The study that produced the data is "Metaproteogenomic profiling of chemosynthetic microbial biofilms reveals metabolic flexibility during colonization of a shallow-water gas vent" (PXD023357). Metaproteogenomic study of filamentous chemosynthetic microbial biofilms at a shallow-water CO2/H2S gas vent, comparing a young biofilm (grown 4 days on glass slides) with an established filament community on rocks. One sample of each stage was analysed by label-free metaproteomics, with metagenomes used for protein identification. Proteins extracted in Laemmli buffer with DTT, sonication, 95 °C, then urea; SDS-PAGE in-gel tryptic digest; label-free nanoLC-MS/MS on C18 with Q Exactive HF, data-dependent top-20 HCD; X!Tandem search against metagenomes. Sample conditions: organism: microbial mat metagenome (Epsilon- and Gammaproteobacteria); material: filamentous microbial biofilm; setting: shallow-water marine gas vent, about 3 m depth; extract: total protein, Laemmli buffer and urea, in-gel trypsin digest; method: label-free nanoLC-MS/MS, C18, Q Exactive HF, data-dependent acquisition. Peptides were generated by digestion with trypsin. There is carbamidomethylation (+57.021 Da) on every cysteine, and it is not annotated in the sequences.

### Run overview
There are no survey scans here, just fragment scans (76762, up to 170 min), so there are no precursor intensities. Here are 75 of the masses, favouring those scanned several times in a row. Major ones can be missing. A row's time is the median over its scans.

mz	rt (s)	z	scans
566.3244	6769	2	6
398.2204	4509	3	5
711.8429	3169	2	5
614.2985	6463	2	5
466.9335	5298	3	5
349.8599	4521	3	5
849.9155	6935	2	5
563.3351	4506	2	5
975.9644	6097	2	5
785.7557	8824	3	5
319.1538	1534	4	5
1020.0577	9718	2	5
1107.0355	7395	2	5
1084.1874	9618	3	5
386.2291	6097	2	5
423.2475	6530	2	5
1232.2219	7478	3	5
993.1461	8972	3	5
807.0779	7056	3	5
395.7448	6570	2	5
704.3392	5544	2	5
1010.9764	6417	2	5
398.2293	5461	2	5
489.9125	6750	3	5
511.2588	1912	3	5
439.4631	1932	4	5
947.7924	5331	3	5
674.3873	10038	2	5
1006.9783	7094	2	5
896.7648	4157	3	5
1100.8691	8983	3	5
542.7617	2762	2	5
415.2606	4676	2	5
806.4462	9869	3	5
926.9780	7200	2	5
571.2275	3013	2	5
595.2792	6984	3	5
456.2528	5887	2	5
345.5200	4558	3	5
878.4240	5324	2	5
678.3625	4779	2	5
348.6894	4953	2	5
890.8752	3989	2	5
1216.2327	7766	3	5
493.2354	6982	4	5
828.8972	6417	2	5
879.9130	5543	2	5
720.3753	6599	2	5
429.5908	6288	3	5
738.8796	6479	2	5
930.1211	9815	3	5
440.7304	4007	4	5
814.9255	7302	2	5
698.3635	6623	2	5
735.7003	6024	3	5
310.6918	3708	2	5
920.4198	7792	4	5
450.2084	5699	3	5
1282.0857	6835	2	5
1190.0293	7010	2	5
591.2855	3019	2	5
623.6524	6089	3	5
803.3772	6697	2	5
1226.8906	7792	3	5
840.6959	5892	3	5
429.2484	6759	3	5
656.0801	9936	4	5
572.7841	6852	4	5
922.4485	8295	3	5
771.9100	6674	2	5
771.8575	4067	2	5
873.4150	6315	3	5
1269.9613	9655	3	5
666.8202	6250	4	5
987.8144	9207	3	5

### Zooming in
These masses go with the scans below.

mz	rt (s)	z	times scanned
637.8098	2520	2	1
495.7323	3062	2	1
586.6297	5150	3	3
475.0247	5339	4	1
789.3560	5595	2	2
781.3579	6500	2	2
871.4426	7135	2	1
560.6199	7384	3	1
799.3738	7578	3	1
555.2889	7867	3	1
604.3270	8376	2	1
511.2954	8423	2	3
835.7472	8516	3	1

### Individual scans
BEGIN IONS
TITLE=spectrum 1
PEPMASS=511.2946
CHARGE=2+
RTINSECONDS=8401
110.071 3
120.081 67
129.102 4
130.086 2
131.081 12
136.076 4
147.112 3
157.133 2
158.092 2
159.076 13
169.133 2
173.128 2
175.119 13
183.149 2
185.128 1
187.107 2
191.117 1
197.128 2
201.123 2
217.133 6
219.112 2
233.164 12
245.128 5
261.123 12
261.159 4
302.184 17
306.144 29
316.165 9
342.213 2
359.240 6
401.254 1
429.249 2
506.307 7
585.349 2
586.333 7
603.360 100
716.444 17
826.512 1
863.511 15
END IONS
Peptide: SAFLPFALR
Probability: 0.99
Alternatives: nothing close
Matched peaks: 175.119 -> y1, 359.240 -> y3, 506.307 -> y4, 603.360 -> y5, 302.184 -> y5²⁺, 716.444 -> y6, 863.511 -> y7, 159.076 -> b2, 306.144 -> b3, 158.092 -> y1-NH3, 342.213 -> y3-NH3, 586.333 -> y5-NH3, 131.081 -> a2, 157.133 -> int(AL-CO), 185.128 -> int(AL), 191.117 -> int(AF-CO), 217.133 -> int(PF-CO), 219.112 -> int(AF), 233.164 -> int(FL-CO), 245.128 -> int(PF), 261.159 -> int(FL), 316.165 -> int(PFA), 429.249 -> int(AFLP), 120.081 -> immonium F

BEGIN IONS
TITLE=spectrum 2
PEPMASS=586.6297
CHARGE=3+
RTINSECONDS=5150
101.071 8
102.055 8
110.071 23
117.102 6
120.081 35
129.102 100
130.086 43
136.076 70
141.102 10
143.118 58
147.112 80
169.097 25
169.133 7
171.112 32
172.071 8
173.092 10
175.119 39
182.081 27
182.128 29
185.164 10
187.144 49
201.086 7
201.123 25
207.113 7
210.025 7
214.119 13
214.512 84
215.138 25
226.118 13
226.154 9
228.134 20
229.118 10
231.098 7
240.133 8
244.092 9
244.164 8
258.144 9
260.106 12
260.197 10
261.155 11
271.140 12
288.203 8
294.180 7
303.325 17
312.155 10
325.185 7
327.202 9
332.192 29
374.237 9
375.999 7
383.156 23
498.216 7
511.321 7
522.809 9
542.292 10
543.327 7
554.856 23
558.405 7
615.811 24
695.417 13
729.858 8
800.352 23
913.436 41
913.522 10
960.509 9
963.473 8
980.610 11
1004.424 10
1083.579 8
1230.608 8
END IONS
Peptide: VAEDIM[Oxidation]DSSVHLIANK
Probability: 0.99
Alternatives: nothing close
Matched peaks: 147.112 -> y1, 261.155 -> y2, 332.192 -> y3, 695.417 -> y6, 1083.579 -> y10, 542.292 -> y10²⁺, 1230.608 -> y11, 615.811 -> y11²⁺, 729.858 -> y13²⁺, 171.112 -> b2, 129.102 -> y1-H2O, 130.086 -> y1-NH3, 143.118 -> a2, 102.055 -> immonium E, 110.071 -> immonium H

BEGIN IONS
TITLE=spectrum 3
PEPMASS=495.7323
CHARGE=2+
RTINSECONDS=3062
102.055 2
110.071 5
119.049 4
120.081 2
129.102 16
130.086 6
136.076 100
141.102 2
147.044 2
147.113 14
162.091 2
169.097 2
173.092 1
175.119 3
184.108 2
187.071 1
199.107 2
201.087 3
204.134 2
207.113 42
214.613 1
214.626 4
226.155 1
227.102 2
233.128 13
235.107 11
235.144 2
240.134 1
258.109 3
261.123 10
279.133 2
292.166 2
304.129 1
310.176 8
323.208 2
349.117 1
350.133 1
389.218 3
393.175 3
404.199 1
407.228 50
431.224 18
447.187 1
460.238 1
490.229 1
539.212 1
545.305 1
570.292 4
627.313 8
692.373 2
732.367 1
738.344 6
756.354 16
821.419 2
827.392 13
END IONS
Peptide: YAEGYPYK
Probability: 0.99
Alternatives: nothing close
Matched peaks: 147.113 -> y1, 310.176 -> y2, 407.228 -> y3, 570.292 -> y4, 627.313 -> y5, 756.354 -> y6, 827.392 -> y7, 235.107 -> b2, 129.102 -> y1-H2O, 130.086 -> y1-NH3, 292.166 -> y2-H2O, 389.218 -> y3-H2O, 738.344 -> y6-H2O, 207.113 -> a2, 173.092 -> int(AE-CO), 187.071 -> int(EG), 201.087 -> int(AE), 233.128 -> int(YP-CO), 258.109 -> int(AEG), 261.123 -> int(YP), 350.133 -> int(EGY), 447.187 -> int(EGYP), 102.055 -> immonium E, 136.076 -> immonium Y

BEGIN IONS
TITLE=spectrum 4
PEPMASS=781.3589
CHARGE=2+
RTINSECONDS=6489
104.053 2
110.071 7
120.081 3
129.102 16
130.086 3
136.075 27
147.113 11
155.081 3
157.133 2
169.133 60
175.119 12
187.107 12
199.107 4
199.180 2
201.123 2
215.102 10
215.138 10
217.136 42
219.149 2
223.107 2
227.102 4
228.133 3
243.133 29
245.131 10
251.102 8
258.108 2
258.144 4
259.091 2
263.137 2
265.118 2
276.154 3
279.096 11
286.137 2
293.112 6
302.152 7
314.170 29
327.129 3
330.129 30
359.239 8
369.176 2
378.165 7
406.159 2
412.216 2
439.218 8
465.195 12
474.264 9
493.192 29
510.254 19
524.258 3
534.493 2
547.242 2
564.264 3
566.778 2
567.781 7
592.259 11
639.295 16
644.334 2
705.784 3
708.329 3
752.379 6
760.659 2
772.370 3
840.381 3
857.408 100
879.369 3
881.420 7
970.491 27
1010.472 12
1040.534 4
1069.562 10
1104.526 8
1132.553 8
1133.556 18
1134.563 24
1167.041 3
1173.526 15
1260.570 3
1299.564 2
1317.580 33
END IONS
Peptide: LMGSYEEIEAYEK
Probability: 0.99
Alternatives: nothing close
Matched peaks: 147.113 -> y1, 276.154 -> y2, 439.218 -> y3, 510.254 -> y4, 639.295 -> y5, 752.379 -> y6, 881.420 -> y7, 1010.472 -> y8, 1173.526 -> y9, 1317.580 -> y11, 245.131 -> b2, 302.152 -> b3, 129.102 -> y1-H2O, 130.086 -> y1-NH3, 258.144 -> y2-H2O, 1299.564 -> y11-H2O, 217.136 -> a2, 314.170 -> int(IEA), 493.192 -> int(EAYE), 104.053 -> immonium M, 136.075 -> immonium Y

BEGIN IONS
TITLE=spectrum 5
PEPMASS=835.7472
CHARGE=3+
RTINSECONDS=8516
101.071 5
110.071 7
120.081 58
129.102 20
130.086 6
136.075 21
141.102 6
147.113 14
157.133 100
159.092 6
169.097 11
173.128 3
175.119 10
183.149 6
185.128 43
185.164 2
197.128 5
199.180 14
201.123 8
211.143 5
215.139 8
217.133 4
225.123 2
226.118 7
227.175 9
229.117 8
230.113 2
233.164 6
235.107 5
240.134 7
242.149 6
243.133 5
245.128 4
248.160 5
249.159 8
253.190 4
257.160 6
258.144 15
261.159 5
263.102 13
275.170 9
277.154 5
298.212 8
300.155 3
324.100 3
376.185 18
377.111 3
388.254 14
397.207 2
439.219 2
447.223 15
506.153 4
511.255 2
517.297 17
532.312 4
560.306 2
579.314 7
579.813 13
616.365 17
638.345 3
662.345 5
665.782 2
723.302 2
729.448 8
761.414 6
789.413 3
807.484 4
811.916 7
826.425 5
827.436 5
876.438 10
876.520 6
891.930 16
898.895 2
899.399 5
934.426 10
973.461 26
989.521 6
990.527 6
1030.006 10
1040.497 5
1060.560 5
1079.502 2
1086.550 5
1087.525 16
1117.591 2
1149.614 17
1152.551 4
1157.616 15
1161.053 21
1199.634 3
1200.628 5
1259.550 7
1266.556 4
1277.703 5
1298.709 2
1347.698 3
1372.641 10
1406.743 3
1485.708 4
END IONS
Peptide: AIFDLYCTDEKGSEFIVELQK
Probability: 0.99
Alternatives: nothing close
Matched peaks: 147.113 -> y1, 275.170 -> y2, 388.254 -> y3, 517.297 -> y4, 616.365 -> y5, 729.448 -> y6, 876.520 -> y7, 1149.614 -> y10, 1277.703 -> y11, 1406.743 -> y12, 811.916 -> y14²⁺, 891.930 -> y15²⁺, 973.461 -> y16²⁺, 1030.006 -> y17²⁺, 1087.525 -> y18²⁺, 1161.053 -> y19²⁺, 185.128 -> b2, 447.223 -> b4, 560.306 -> b5, 129.102 -> y1-H2O, 130.086 -> y1-NH3, 257.160 -> y2-H2O, 258.144 -> y2-NH3, 157.133 -> a2, 532.312 -> a5, 201.123 -> int(DL-CO), 215.139 -> int(EL-CO), 225.123 -> int(EL-H2O), 229.117 -> int(DL), 233.164 -> int(IF-CO), 235.107 -> int(FD-CO), 242.149 -> int(LQ), 243.133 -> int(EL), 249.159 -> int(LY-CO), 261.159 -> int(IF), 263.102 -> int(FD), 277.154 -> int(LY), 324.100 -> int(YC), 376.185 -> int(IFD), 377.111 -> int(CTD), 506.153 -> int(CTDE), 101.071 -> immonium Q, 120.081 -> immonium F, 136.075 -> immonium Y

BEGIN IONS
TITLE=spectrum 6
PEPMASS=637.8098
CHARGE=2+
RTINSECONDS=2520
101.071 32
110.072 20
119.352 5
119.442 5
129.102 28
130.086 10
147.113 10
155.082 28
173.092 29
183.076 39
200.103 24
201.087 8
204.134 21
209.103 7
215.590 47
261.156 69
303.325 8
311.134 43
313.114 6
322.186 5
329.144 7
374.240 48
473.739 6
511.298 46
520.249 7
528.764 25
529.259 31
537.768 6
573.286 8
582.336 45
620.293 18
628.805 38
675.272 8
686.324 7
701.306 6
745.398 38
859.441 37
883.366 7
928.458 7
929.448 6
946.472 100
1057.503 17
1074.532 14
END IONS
Peptide: EAQSNYAHLGGK
Probability: 0.99
Alternatives: nothing close
Matched peaks: 147.113 -> y1, 204.134 -> y2, 261.156 -> y3, 374.240 -> y4, 511.298 -> y5, 582.336 -> y6, 745.398 -> y7, 859.441 -> y8, 946.472 -> y9, 473.739 -> y9²⁺, 1074.532 -> y10, 537.768 -> y10²⁺, 573.286 -> y11²⁺, 201.087 -> b2, 329.144 -> b3, 129.102 -> y1-H2O, 130.086 -> y1-NH3, 928.458 -> y9-H2O, 929.448 -> y9-NH3, 1057.503 -> y10-NH3, 528.764 -> y10-H2O²⁺, 529.259 -> y10-NH3²⁺, 183.076 -> b2-H2O, 311.134 -> b3-H2O, 675.272 -> b6-H2O, 883.366 -> b8-H2O, 173.092 -> a2, 628.805 -> parent-H2O²⁺, 200.103 -> int(AQ), 209.103 -> int(AH), 322.186 -> int(AHL), 101.071 -> immonium Q, 110.072 -> immonium H

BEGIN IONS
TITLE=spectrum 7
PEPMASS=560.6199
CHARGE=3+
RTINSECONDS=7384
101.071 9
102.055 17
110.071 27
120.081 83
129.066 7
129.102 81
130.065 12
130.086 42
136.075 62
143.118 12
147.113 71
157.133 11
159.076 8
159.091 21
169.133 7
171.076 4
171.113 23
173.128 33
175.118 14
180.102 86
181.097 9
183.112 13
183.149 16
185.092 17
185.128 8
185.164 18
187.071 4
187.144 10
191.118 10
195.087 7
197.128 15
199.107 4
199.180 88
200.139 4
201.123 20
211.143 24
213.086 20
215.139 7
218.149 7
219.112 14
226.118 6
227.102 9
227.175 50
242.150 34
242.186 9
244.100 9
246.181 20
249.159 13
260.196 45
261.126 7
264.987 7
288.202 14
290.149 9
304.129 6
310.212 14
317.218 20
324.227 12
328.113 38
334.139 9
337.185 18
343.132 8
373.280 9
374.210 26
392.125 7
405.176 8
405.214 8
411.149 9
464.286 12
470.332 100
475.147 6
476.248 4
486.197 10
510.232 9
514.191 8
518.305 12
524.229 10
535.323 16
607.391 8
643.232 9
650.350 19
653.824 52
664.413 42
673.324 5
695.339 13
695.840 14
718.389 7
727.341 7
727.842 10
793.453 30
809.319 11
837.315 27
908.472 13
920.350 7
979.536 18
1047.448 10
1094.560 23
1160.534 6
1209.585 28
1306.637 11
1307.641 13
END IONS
Peptide: IIM[Oxidation]PDDWEGHPLLK
Probability: 0.99
Alternatives: nothing close
Matched peaks: 147.113 -> y1, 260.196 -> y2, 373.280 -> y3, 187.144 -> y3²⁺, 470.332 -> y4, 607.391 -> y5, 664.413 -> y6, 793.453 -> y7, 979.536 -> y8, 1094.560 -> y9, 1209.585 -> y10, 1306.637 -> y11, 653.824 -> y11²⁺, 727.341 -> y12²⁺, 227.175 -> b2, 374.210 -> b3, 129.102 -> y1-H2O, 130.086 -> y1-NH3, 242.186 -> y2-H2O, 695.339 -> y12-CH4SO²⁺, 310.212 -> b3-CH4SO, 199.180 -> a2, 324.227 -> int(PLL), 328.113 -> int(PDD), 475.147 -> int(M[Oxidation]PDD), 514.191 -> int(PDDW), 643.232 -> int(PDDWE), 102.055 -> immonium E, 110.071 -> immonium H, 159.091 -> immonium W, 695.840 -> y12-CH4SO²⁺ 13C, 727.842 -> y12²⁺ 13C, 1307.641 -> y11 13C

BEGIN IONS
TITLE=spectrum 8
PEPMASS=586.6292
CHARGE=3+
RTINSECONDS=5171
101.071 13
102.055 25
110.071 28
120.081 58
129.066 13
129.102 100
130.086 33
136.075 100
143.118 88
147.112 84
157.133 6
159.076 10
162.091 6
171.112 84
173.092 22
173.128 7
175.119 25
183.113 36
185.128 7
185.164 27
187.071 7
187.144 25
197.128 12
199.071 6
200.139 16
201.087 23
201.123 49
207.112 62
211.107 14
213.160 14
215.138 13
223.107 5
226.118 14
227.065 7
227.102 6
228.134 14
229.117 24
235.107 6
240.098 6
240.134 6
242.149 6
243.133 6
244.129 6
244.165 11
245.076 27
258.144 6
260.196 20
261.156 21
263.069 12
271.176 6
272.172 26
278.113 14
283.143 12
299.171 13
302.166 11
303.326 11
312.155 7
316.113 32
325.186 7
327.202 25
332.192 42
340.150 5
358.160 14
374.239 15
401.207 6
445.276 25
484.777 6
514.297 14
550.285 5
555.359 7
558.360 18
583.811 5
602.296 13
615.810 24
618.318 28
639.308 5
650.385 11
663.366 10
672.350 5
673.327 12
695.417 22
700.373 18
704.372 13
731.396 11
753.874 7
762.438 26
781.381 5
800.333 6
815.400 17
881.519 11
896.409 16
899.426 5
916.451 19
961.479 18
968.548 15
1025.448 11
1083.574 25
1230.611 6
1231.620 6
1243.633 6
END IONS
Same precursor as scan 2 and at about the same time. Shared peaks include that scan's b2, y1, y2, y3, y6, y10, y11 and y11²⁺.
Peptide: VAEDIM[Oxidation]DSSVHLIANK
Probability: 0.99
Alternatives: nothing close
Matched peaks: 147.112 -> y1, 261.156 -> y2, 332.192 -> y3, 445.276 -> y4, 558.360 -> y5, 695.417 -> y6, 881.519 -> y8, 968.548 -> y9, 484.777 -> y9²⁺, 1083.574 -> y10, 1230.611 -> y11, 615.810 -> y11²⁺, 672.350 -> y12²⁺, 171.112 -> b2, 129.102 -> y1-H2O, 130.086 -> y1-NH3, 244.129 -> y2-NH3, 583.811 -> y11-CH4SO²⁺, 143.118 -> a2, 299.171 -> int(IAN), 316.113 -> int(AED), 340.150 -> int(EDI-H2O), 358.160 -> int(EDI), 102.055 -> immonium E, 110.071 -> immonium H, 1231.620 -> y11 13C

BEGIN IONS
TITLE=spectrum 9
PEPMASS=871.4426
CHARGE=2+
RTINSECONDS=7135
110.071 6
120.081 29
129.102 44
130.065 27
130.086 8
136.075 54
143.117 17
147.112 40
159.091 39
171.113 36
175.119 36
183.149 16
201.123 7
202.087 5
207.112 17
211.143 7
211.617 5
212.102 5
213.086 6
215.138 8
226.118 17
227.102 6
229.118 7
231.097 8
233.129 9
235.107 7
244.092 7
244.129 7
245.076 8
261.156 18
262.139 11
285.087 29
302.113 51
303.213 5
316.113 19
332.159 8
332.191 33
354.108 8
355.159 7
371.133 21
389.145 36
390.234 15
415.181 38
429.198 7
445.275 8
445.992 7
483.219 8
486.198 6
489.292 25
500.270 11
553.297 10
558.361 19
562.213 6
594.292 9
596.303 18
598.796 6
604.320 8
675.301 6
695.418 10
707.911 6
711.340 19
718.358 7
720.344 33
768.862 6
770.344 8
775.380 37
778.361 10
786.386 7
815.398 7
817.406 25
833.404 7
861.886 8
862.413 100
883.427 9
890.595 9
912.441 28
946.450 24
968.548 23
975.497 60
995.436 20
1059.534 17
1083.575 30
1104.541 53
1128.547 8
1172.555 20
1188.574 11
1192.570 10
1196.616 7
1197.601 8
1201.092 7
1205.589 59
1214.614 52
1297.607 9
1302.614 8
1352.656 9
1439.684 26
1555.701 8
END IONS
Relative to scan 8, this peptide measures about 16.00 Da lighter. Shared peaks include that scan's y1, y2, y3, y4, y5, y6, y9 and y10. Moved by the same mass: that scan's y11 to 1214.614.
Peptide: VAEDIMDSSVHLIANK
Probability: 0.99
Alternatives: nothing close
Matched peaks: 147.112 -> y1, 261.156 -> y2, 332.191 -> y3, 445.275 -> y4, 558.361 -> y5, 695.418 -> y6, 968.548 -> y9, 1083.575 -> y10, 1214.614 -> y11, 786.386 -> y14²⁺, 171.113 -> b2, 415.181 -> b4, 1297.607 -> b12, 129.102 -> y1-H2O, 130.086 -> y1-NH3, 244.129 -> y2-NH3, 1196.616 -> y11-H2O, 1197.601 -> y11-NH3, 143.117 -> a2, 316.113 -> int(AED), 429.198 -> int(AEDI), 110.071 -> immonium H

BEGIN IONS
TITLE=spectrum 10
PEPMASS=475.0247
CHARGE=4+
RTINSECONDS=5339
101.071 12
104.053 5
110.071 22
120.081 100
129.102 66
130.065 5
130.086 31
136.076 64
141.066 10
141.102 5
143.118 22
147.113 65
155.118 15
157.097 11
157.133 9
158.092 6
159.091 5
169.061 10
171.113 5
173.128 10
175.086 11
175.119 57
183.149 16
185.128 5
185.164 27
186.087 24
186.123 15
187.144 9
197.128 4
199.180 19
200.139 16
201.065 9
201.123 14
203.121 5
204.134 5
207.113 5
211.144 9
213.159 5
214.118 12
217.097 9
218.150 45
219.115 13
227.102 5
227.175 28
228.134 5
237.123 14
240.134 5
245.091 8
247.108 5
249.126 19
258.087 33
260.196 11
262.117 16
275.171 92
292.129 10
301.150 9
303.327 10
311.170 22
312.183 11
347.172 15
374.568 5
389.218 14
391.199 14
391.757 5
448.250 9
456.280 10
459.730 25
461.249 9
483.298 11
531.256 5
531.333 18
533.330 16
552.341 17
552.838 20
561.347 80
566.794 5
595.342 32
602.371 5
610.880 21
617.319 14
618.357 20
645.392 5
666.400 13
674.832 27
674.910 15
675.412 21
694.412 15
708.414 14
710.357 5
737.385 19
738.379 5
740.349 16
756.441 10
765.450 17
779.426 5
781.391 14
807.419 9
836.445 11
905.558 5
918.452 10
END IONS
Peptide: VGGATYQVPIEVR[Methyl]PAR[Methyl]R
Probability: 0.70
Alternatives: VGGATYQVPIE[Methyl]VR[Methyl]PARR 0.10; VGGATYQVPIE[Methyl]VRPAR[Methyl]R 0.10
The peaks do not settle the modification site.
Matched peaks, assuming the first: 175.119 -> y1, 391.757 -> y6²⁺, 456.280 -> y7²⁺, 561.347 -> y9²⁺, 374.568 -> y9³⁺, 610.880 -> y10²⁺, 674.910 -> y11²⁺, 756.441 -> y12²⁺, 157.097 -> b2, 214.118 -> b3, 158.092 -> y1-NH3, 552.341 -> y9-H2O²⁺, 552.838 -> y9-NH3²⁺, 602.371 -> y10-NH3²⁺, 666.400 -> y11-NH3²⁺, 531.256 -> b6-H2O, 129.102 -> a2, 186.123 -> a3, 186.087 -> int(GGA), 391.199 -> int(YQV), 101.071 -> immonium Q, 136.076 -> immonium Y, 675.412 -> y11²⁺ 13C

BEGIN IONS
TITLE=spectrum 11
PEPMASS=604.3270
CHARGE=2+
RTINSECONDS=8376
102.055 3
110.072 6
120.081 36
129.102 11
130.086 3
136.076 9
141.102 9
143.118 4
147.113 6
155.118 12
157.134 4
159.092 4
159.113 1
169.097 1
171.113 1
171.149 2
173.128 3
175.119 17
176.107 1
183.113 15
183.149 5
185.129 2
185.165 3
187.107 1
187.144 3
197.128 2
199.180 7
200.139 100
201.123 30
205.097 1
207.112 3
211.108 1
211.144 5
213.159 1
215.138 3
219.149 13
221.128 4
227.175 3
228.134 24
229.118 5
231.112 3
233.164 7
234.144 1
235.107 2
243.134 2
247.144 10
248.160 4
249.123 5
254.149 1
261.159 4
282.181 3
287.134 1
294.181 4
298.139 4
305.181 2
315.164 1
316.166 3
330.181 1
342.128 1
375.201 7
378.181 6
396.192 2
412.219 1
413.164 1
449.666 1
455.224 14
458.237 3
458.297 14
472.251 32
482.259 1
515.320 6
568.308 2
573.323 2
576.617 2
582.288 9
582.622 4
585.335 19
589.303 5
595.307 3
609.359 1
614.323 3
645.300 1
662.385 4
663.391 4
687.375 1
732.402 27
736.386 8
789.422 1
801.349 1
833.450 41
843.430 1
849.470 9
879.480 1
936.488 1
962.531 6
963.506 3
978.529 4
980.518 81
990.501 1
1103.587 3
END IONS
Peptide: NIFTFLPAER
Probability: 0.99
Alternatives: nothing close
Matched peaks: 175.119 -> y1, 472.251 -> y4, 585.335 -> y5, 732.402 -> y6, 980.518 -> y8, 228.134 -> b2, 375.201 -> b3, 833.450 -> b7, 287.134 -> y2-NH3, 455.224 -> y4-NH3, 568.308 -> y5-NH3, 211.108 -> b2-NH3, 458.237 -> b4-H2O, 200.139 -> a2, 141.102 -> int(PA-CO), 169.097 -> int(PA), 183.149 -> int(LP-CO), 211.144 -> int(LP), 221.128 -> int(FT-CO), 231.112 -> int(FT-H2O), 233.164 -> int(IF-CO), 249.123 -> int(FT), 261.159 -> int(IF), 282.181 -> int(LPA), 298.139 -> int(PAE), 378.181 -> int(FTF-H2O), 396.192 -> int(FTF), 102.055 -> immonium E, 120.081 -> immonium F

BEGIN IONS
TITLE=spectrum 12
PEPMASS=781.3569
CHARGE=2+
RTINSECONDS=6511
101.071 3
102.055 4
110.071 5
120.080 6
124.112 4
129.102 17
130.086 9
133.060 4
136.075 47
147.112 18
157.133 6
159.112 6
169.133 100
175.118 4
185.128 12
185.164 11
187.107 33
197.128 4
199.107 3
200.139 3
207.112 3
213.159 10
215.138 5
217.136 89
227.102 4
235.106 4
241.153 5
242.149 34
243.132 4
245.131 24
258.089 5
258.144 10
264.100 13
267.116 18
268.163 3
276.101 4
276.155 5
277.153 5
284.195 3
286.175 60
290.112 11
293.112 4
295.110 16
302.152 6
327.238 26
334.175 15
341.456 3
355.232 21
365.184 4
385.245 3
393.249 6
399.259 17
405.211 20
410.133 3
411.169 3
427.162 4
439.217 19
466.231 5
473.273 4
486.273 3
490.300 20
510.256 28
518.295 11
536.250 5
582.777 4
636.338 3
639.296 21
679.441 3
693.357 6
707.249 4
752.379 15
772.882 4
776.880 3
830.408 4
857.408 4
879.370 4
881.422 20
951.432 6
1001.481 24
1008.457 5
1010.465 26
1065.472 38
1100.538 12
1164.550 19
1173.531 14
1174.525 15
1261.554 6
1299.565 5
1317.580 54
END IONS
The same precursor as scan 4 and at about the same time. Recurring here: scan 4's y3, y4, y5, y6, y7, y8, y9 and y11.
Peptide: LMGSYEEIEAYEK
Probability: 0.99
Alternatives: nothing close
Matched peaks: 147.112 -> y1, 276.155 -> y2, 439.217 -> y3, 510.256 -> y4, 639.296 -> y5, 752.379 -> y6, 881.422 -> y7, 1010.465 -> y8, 1173.531 -> y9, 1317.580 -> y11, 245.131 -> b2, 302.152 -> b3, 129.102 -> y1-H2O, 130.086 -> y1-NH3, 258.144 -> y2-H2O, 1299.565 -> y11-H2O, 217.136 -> a2, 258.089 -> int(MGS-H2O), 276.101 -> int(MGS), 102.055 -> immonium E, 136.075 -> immonium Y, 1174.525 -> y9 13C

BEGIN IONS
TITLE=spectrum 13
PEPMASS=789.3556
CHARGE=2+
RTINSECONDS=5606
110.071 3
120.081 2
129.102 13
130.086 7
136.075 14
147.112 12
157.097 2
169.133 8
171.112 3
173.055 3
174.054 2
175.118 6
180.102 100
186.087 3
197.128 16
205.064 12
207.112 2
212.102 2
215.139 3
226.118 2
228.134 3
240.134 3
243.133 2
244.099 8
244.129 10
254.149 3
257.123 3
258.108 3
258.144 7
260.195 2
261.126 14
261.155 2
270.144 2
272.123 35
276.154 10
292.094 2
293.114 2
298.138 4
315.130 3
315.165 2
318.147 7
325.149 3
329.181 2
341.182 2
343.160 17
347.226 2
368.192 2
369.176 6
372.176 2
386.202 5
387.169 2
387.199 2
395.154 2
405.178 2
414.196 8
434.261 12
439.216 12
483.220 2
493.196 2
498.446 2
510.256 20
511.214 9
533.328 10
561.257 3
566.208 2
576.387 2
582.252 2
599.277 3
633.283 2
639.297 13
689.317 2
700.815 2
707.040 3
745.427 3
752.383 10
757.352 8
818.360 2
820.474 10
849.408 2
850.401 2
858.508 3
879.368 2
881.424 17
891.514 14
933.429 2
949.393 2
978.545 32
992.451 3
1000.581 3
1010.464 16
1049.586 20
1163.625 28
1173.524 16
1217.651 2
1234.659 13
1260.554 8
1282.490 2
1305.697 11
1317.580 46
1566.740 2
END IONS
Compared with scan 4, the neutral mass is about 15.99 Da heavier. Recurring here: scan 4's y3, y4, y5, y6, y7, y8, y9 and y11. Shifted by that mass: that scan's b2 to 261.126, b3 to 318.147.
Peptide: LM[Oxidation]GSYEEIEAYEK
Probability: 0.99
Alternatives: nothing close
Matched peaks: 147.112 -> y1, 276.154 -> y2, 439.216 -> y3, 510.256 -> y4, 639.297 -> y5, 752.383 -> y6, 881.424 -> y7, 1010.464 -> y8, 1173.524 -> y9, 1260.554 -> y10, 1317.580 -> y11, 261.126 -> b2, 318.147 -> b3, 405.178 -> b4, 129.102 -> y1-H2O, 130.086 -> y1-NH3, 258.144 -> y2-H2O, 992.451 -> y8-H2O, 197.128 -> b2-CH4SO, 254.149 -> b3-CH4SO, 341.182 -> b4-CH4SO, 387.169 -> b4-H2O, 633.283 -> b6-CH4SO, 757.352 -> parent-CH4SO²⁺, 292.094 -> int(M[Oxidation]GS), 372.176 -> int(EEI), 136.075 -> immonium Y

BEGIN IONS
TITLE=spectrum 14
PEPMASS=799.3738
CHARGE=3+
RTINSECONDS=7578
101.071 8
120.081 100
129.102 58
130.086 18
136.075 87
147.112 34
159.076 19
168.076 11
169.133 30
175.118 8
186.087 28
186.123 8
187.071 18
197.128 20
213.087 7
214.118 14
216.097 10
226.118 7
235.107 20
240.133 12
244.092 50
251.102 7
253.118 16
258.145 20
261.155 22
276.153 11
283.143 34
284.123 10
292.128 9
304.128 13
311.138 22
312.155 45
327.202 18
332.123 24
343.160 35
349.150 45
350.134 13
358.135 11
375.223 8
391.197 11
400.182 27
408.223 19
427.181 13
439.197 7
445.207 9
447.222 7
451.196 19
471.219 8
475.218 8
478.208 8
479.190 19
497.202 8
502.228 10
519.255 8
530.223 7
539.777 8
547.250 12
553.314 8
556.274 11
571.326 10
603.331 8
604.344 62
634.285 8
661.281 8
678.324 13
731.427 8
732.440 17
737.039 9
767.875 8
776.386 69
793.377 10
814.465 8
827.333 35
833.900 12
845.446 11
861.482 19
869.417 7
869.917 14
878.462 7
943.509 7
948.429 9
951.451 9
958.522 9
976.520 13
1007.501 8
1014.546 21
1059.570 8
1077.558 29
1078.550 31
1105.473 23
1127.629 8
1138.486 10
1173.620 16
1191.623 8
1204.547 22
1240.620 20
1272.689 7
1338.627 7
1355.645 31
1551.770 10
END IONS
Peptide: QGYFYADPVDYTDEKPVFNK
Probability: 0.99
Alternatives: nothing close
Matched peaks: 147.112 -> y1, 261.155 -> y2, 408.223 -> y3, 604.344 -> y5, 732.440 -> y6, 861.482 -> y7, 1077.558 -> y9, 1240.620 -> y10, 1355.645 -> y11, 678.324 -> y11²⁺, 1551.770 -> y13, 776.386 -> y13²⁺, 833.900 -> y14²⁺, 869.417 -> y15²⁺, 186.087 -> b2, 349.150 -> b3, 129.102 -> y1-H2O, 130.086 -> y1-NH3, 391.197 -> y3-NH3, 1338.627 -> y11-NH3, 767.875 -> y13-NH3²⁺, 168.076 -> b2-H2O, 332.123 -> b3-NH3, 478.208 -> b4-H2O, 479.190 -> b4-NH3, 827.333 -> b7-H2O, 1138.486 -> b10-H2O, 101.071 -> a1, 169.133 -> int(PV-CO), 197.128 -> int(PV), 213.087 -> int(DP), 235.107 -> int(YA), 240.133 -> int(EK-H2O), 258.145 -> int(EK), 283.143 -> int(YF-CO), 284.123 -> int(ADP), 311.138 -> int(YF), 312.155 -> int(DPV), 350.134 -> int(YAD), 427.181 -> int(DPVD), 475.218 -> int(PVDY), 497.202 -> int(FYAD), 120.081 -> immonium F, 136.075 -> immonium Y, 869.917 -> y15²⁺ 13C
Likely co-fragmented peptide: DAGNLDKFDEVIAEM[Oxidation]KEVVEK, 3+, precursor 799.06. Ions: 187.071 -> b2, 244.092 -> b3, 276.153 -> y2, 358.135 -> b4, 375.223 -> y3, 471.219 -> b5, 603.331 -> y5, 731.427 -> y6, 878.462 -> y7, 1007.501 -> y8, 1078.550 -> y9, 1105.473 -> b10, 1191.623 -> y10, 1204.547 -> b11

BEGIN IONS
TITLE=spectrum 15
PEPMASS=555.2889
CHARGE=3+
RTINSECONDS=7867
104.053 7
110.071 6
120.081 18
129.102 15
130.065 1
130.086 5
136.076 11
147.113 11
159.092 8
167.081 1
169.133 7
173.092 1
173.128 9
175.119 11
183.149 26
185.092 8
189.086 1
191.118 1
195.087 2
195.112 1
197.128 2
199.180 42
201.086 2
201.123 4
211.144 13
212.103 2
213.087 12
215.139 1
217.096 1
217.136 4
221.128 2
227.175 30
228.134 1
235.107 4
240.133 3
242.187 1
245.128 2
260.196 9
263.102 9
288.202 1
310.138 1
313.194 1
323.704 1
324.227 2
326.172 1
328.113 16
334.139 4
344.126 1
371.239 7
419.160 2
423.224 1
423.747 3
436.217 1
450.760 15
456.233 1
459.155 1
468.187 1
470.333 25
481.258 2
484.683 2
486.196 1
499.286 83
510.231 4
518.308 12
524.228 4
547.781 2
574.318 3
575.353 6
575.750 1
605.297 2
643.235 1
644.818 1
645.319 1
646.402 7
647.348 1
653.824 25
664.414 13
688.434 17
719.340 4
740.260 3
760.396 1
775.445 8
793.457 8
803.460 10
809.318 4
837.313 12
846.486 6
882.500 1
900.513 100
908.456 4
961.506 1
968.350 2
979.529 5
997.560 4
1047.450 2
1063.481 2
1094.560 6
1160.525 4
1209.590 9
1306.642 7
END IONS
Compared with scan 7, this peptide measures about 15.99 Da lighter. Recurring here: scan 7's y4, y6, y7, y8, y9, y10, y11 and y11²⁺. Shifted by that mass, divided by the ion's charge: scan 7's y12²⁺ to 719.340.
Peptide: IIMPDDWEGHPLLK
Probability: 0.99
Alternatives: nothing close
Matched peaks: 147.113 -> y1, 260.196 -> y2, 470.333 -> y4, 664.414 -> y6, 793.457 -> y7, 979.529 -> y8, 1094.560 -> y9, 547.781 -> y9²⁺, 1209.590 -> y10, 605.297 -> y10²⁺, 1306.642 -> y11, 653.824 -> y11²⁺, 436.217 -> y11³⁺, 719.340 -> y12²⁺, 227.175 -> b2, 129.102 -> y1-H2O, 130.086 -> y1-NH3, 242.187 -> y2-H2O, 775.445 -> y7-H2O, 644.818 -> y11-H2O²⁺, 199.180 -> a2, 324.227 -> int(PLL), 328.113 -> int(PDD), 344.126 -> int(MPD), 459.155 -> int(MPDD), 643.235 -> int(PDDWE), 104.053 -> immonium M, 110.071 -> immonium H, 159.092 -> immonium W, 645.319 -> y11-H2O²⁺ 13C

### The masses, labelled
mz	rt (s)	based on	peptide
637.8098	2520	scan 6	EAQSNYAHLGGK
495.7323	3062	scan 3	YAEGYPYK
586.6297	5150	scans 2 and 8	VAEDIM[Oxidation]DSSVHLIANK
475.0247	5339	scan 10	VGGATYQVPIEVR[Methyl]PAR[Methyl]R (site uncertain)
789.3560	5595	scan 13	LM[Oxidation]GSYEEIEAYEK
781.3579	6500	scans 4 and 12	LMGSYEEIEAYEK
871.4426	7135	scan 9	VAEDIMDSSVHLIANK
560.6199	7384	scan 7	IIM[Oxidation]PDDWEGHPLLK
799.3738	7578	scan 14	QGYFYADPVDYTDEKPVFNK
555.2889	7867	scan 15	IIMPDDWEGHPLLK
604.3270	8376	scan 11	NIFTFLPAER
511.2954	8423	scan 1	SAFLPFALR
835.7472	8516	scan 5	AIFDLYCTDEKGSEFIVELQK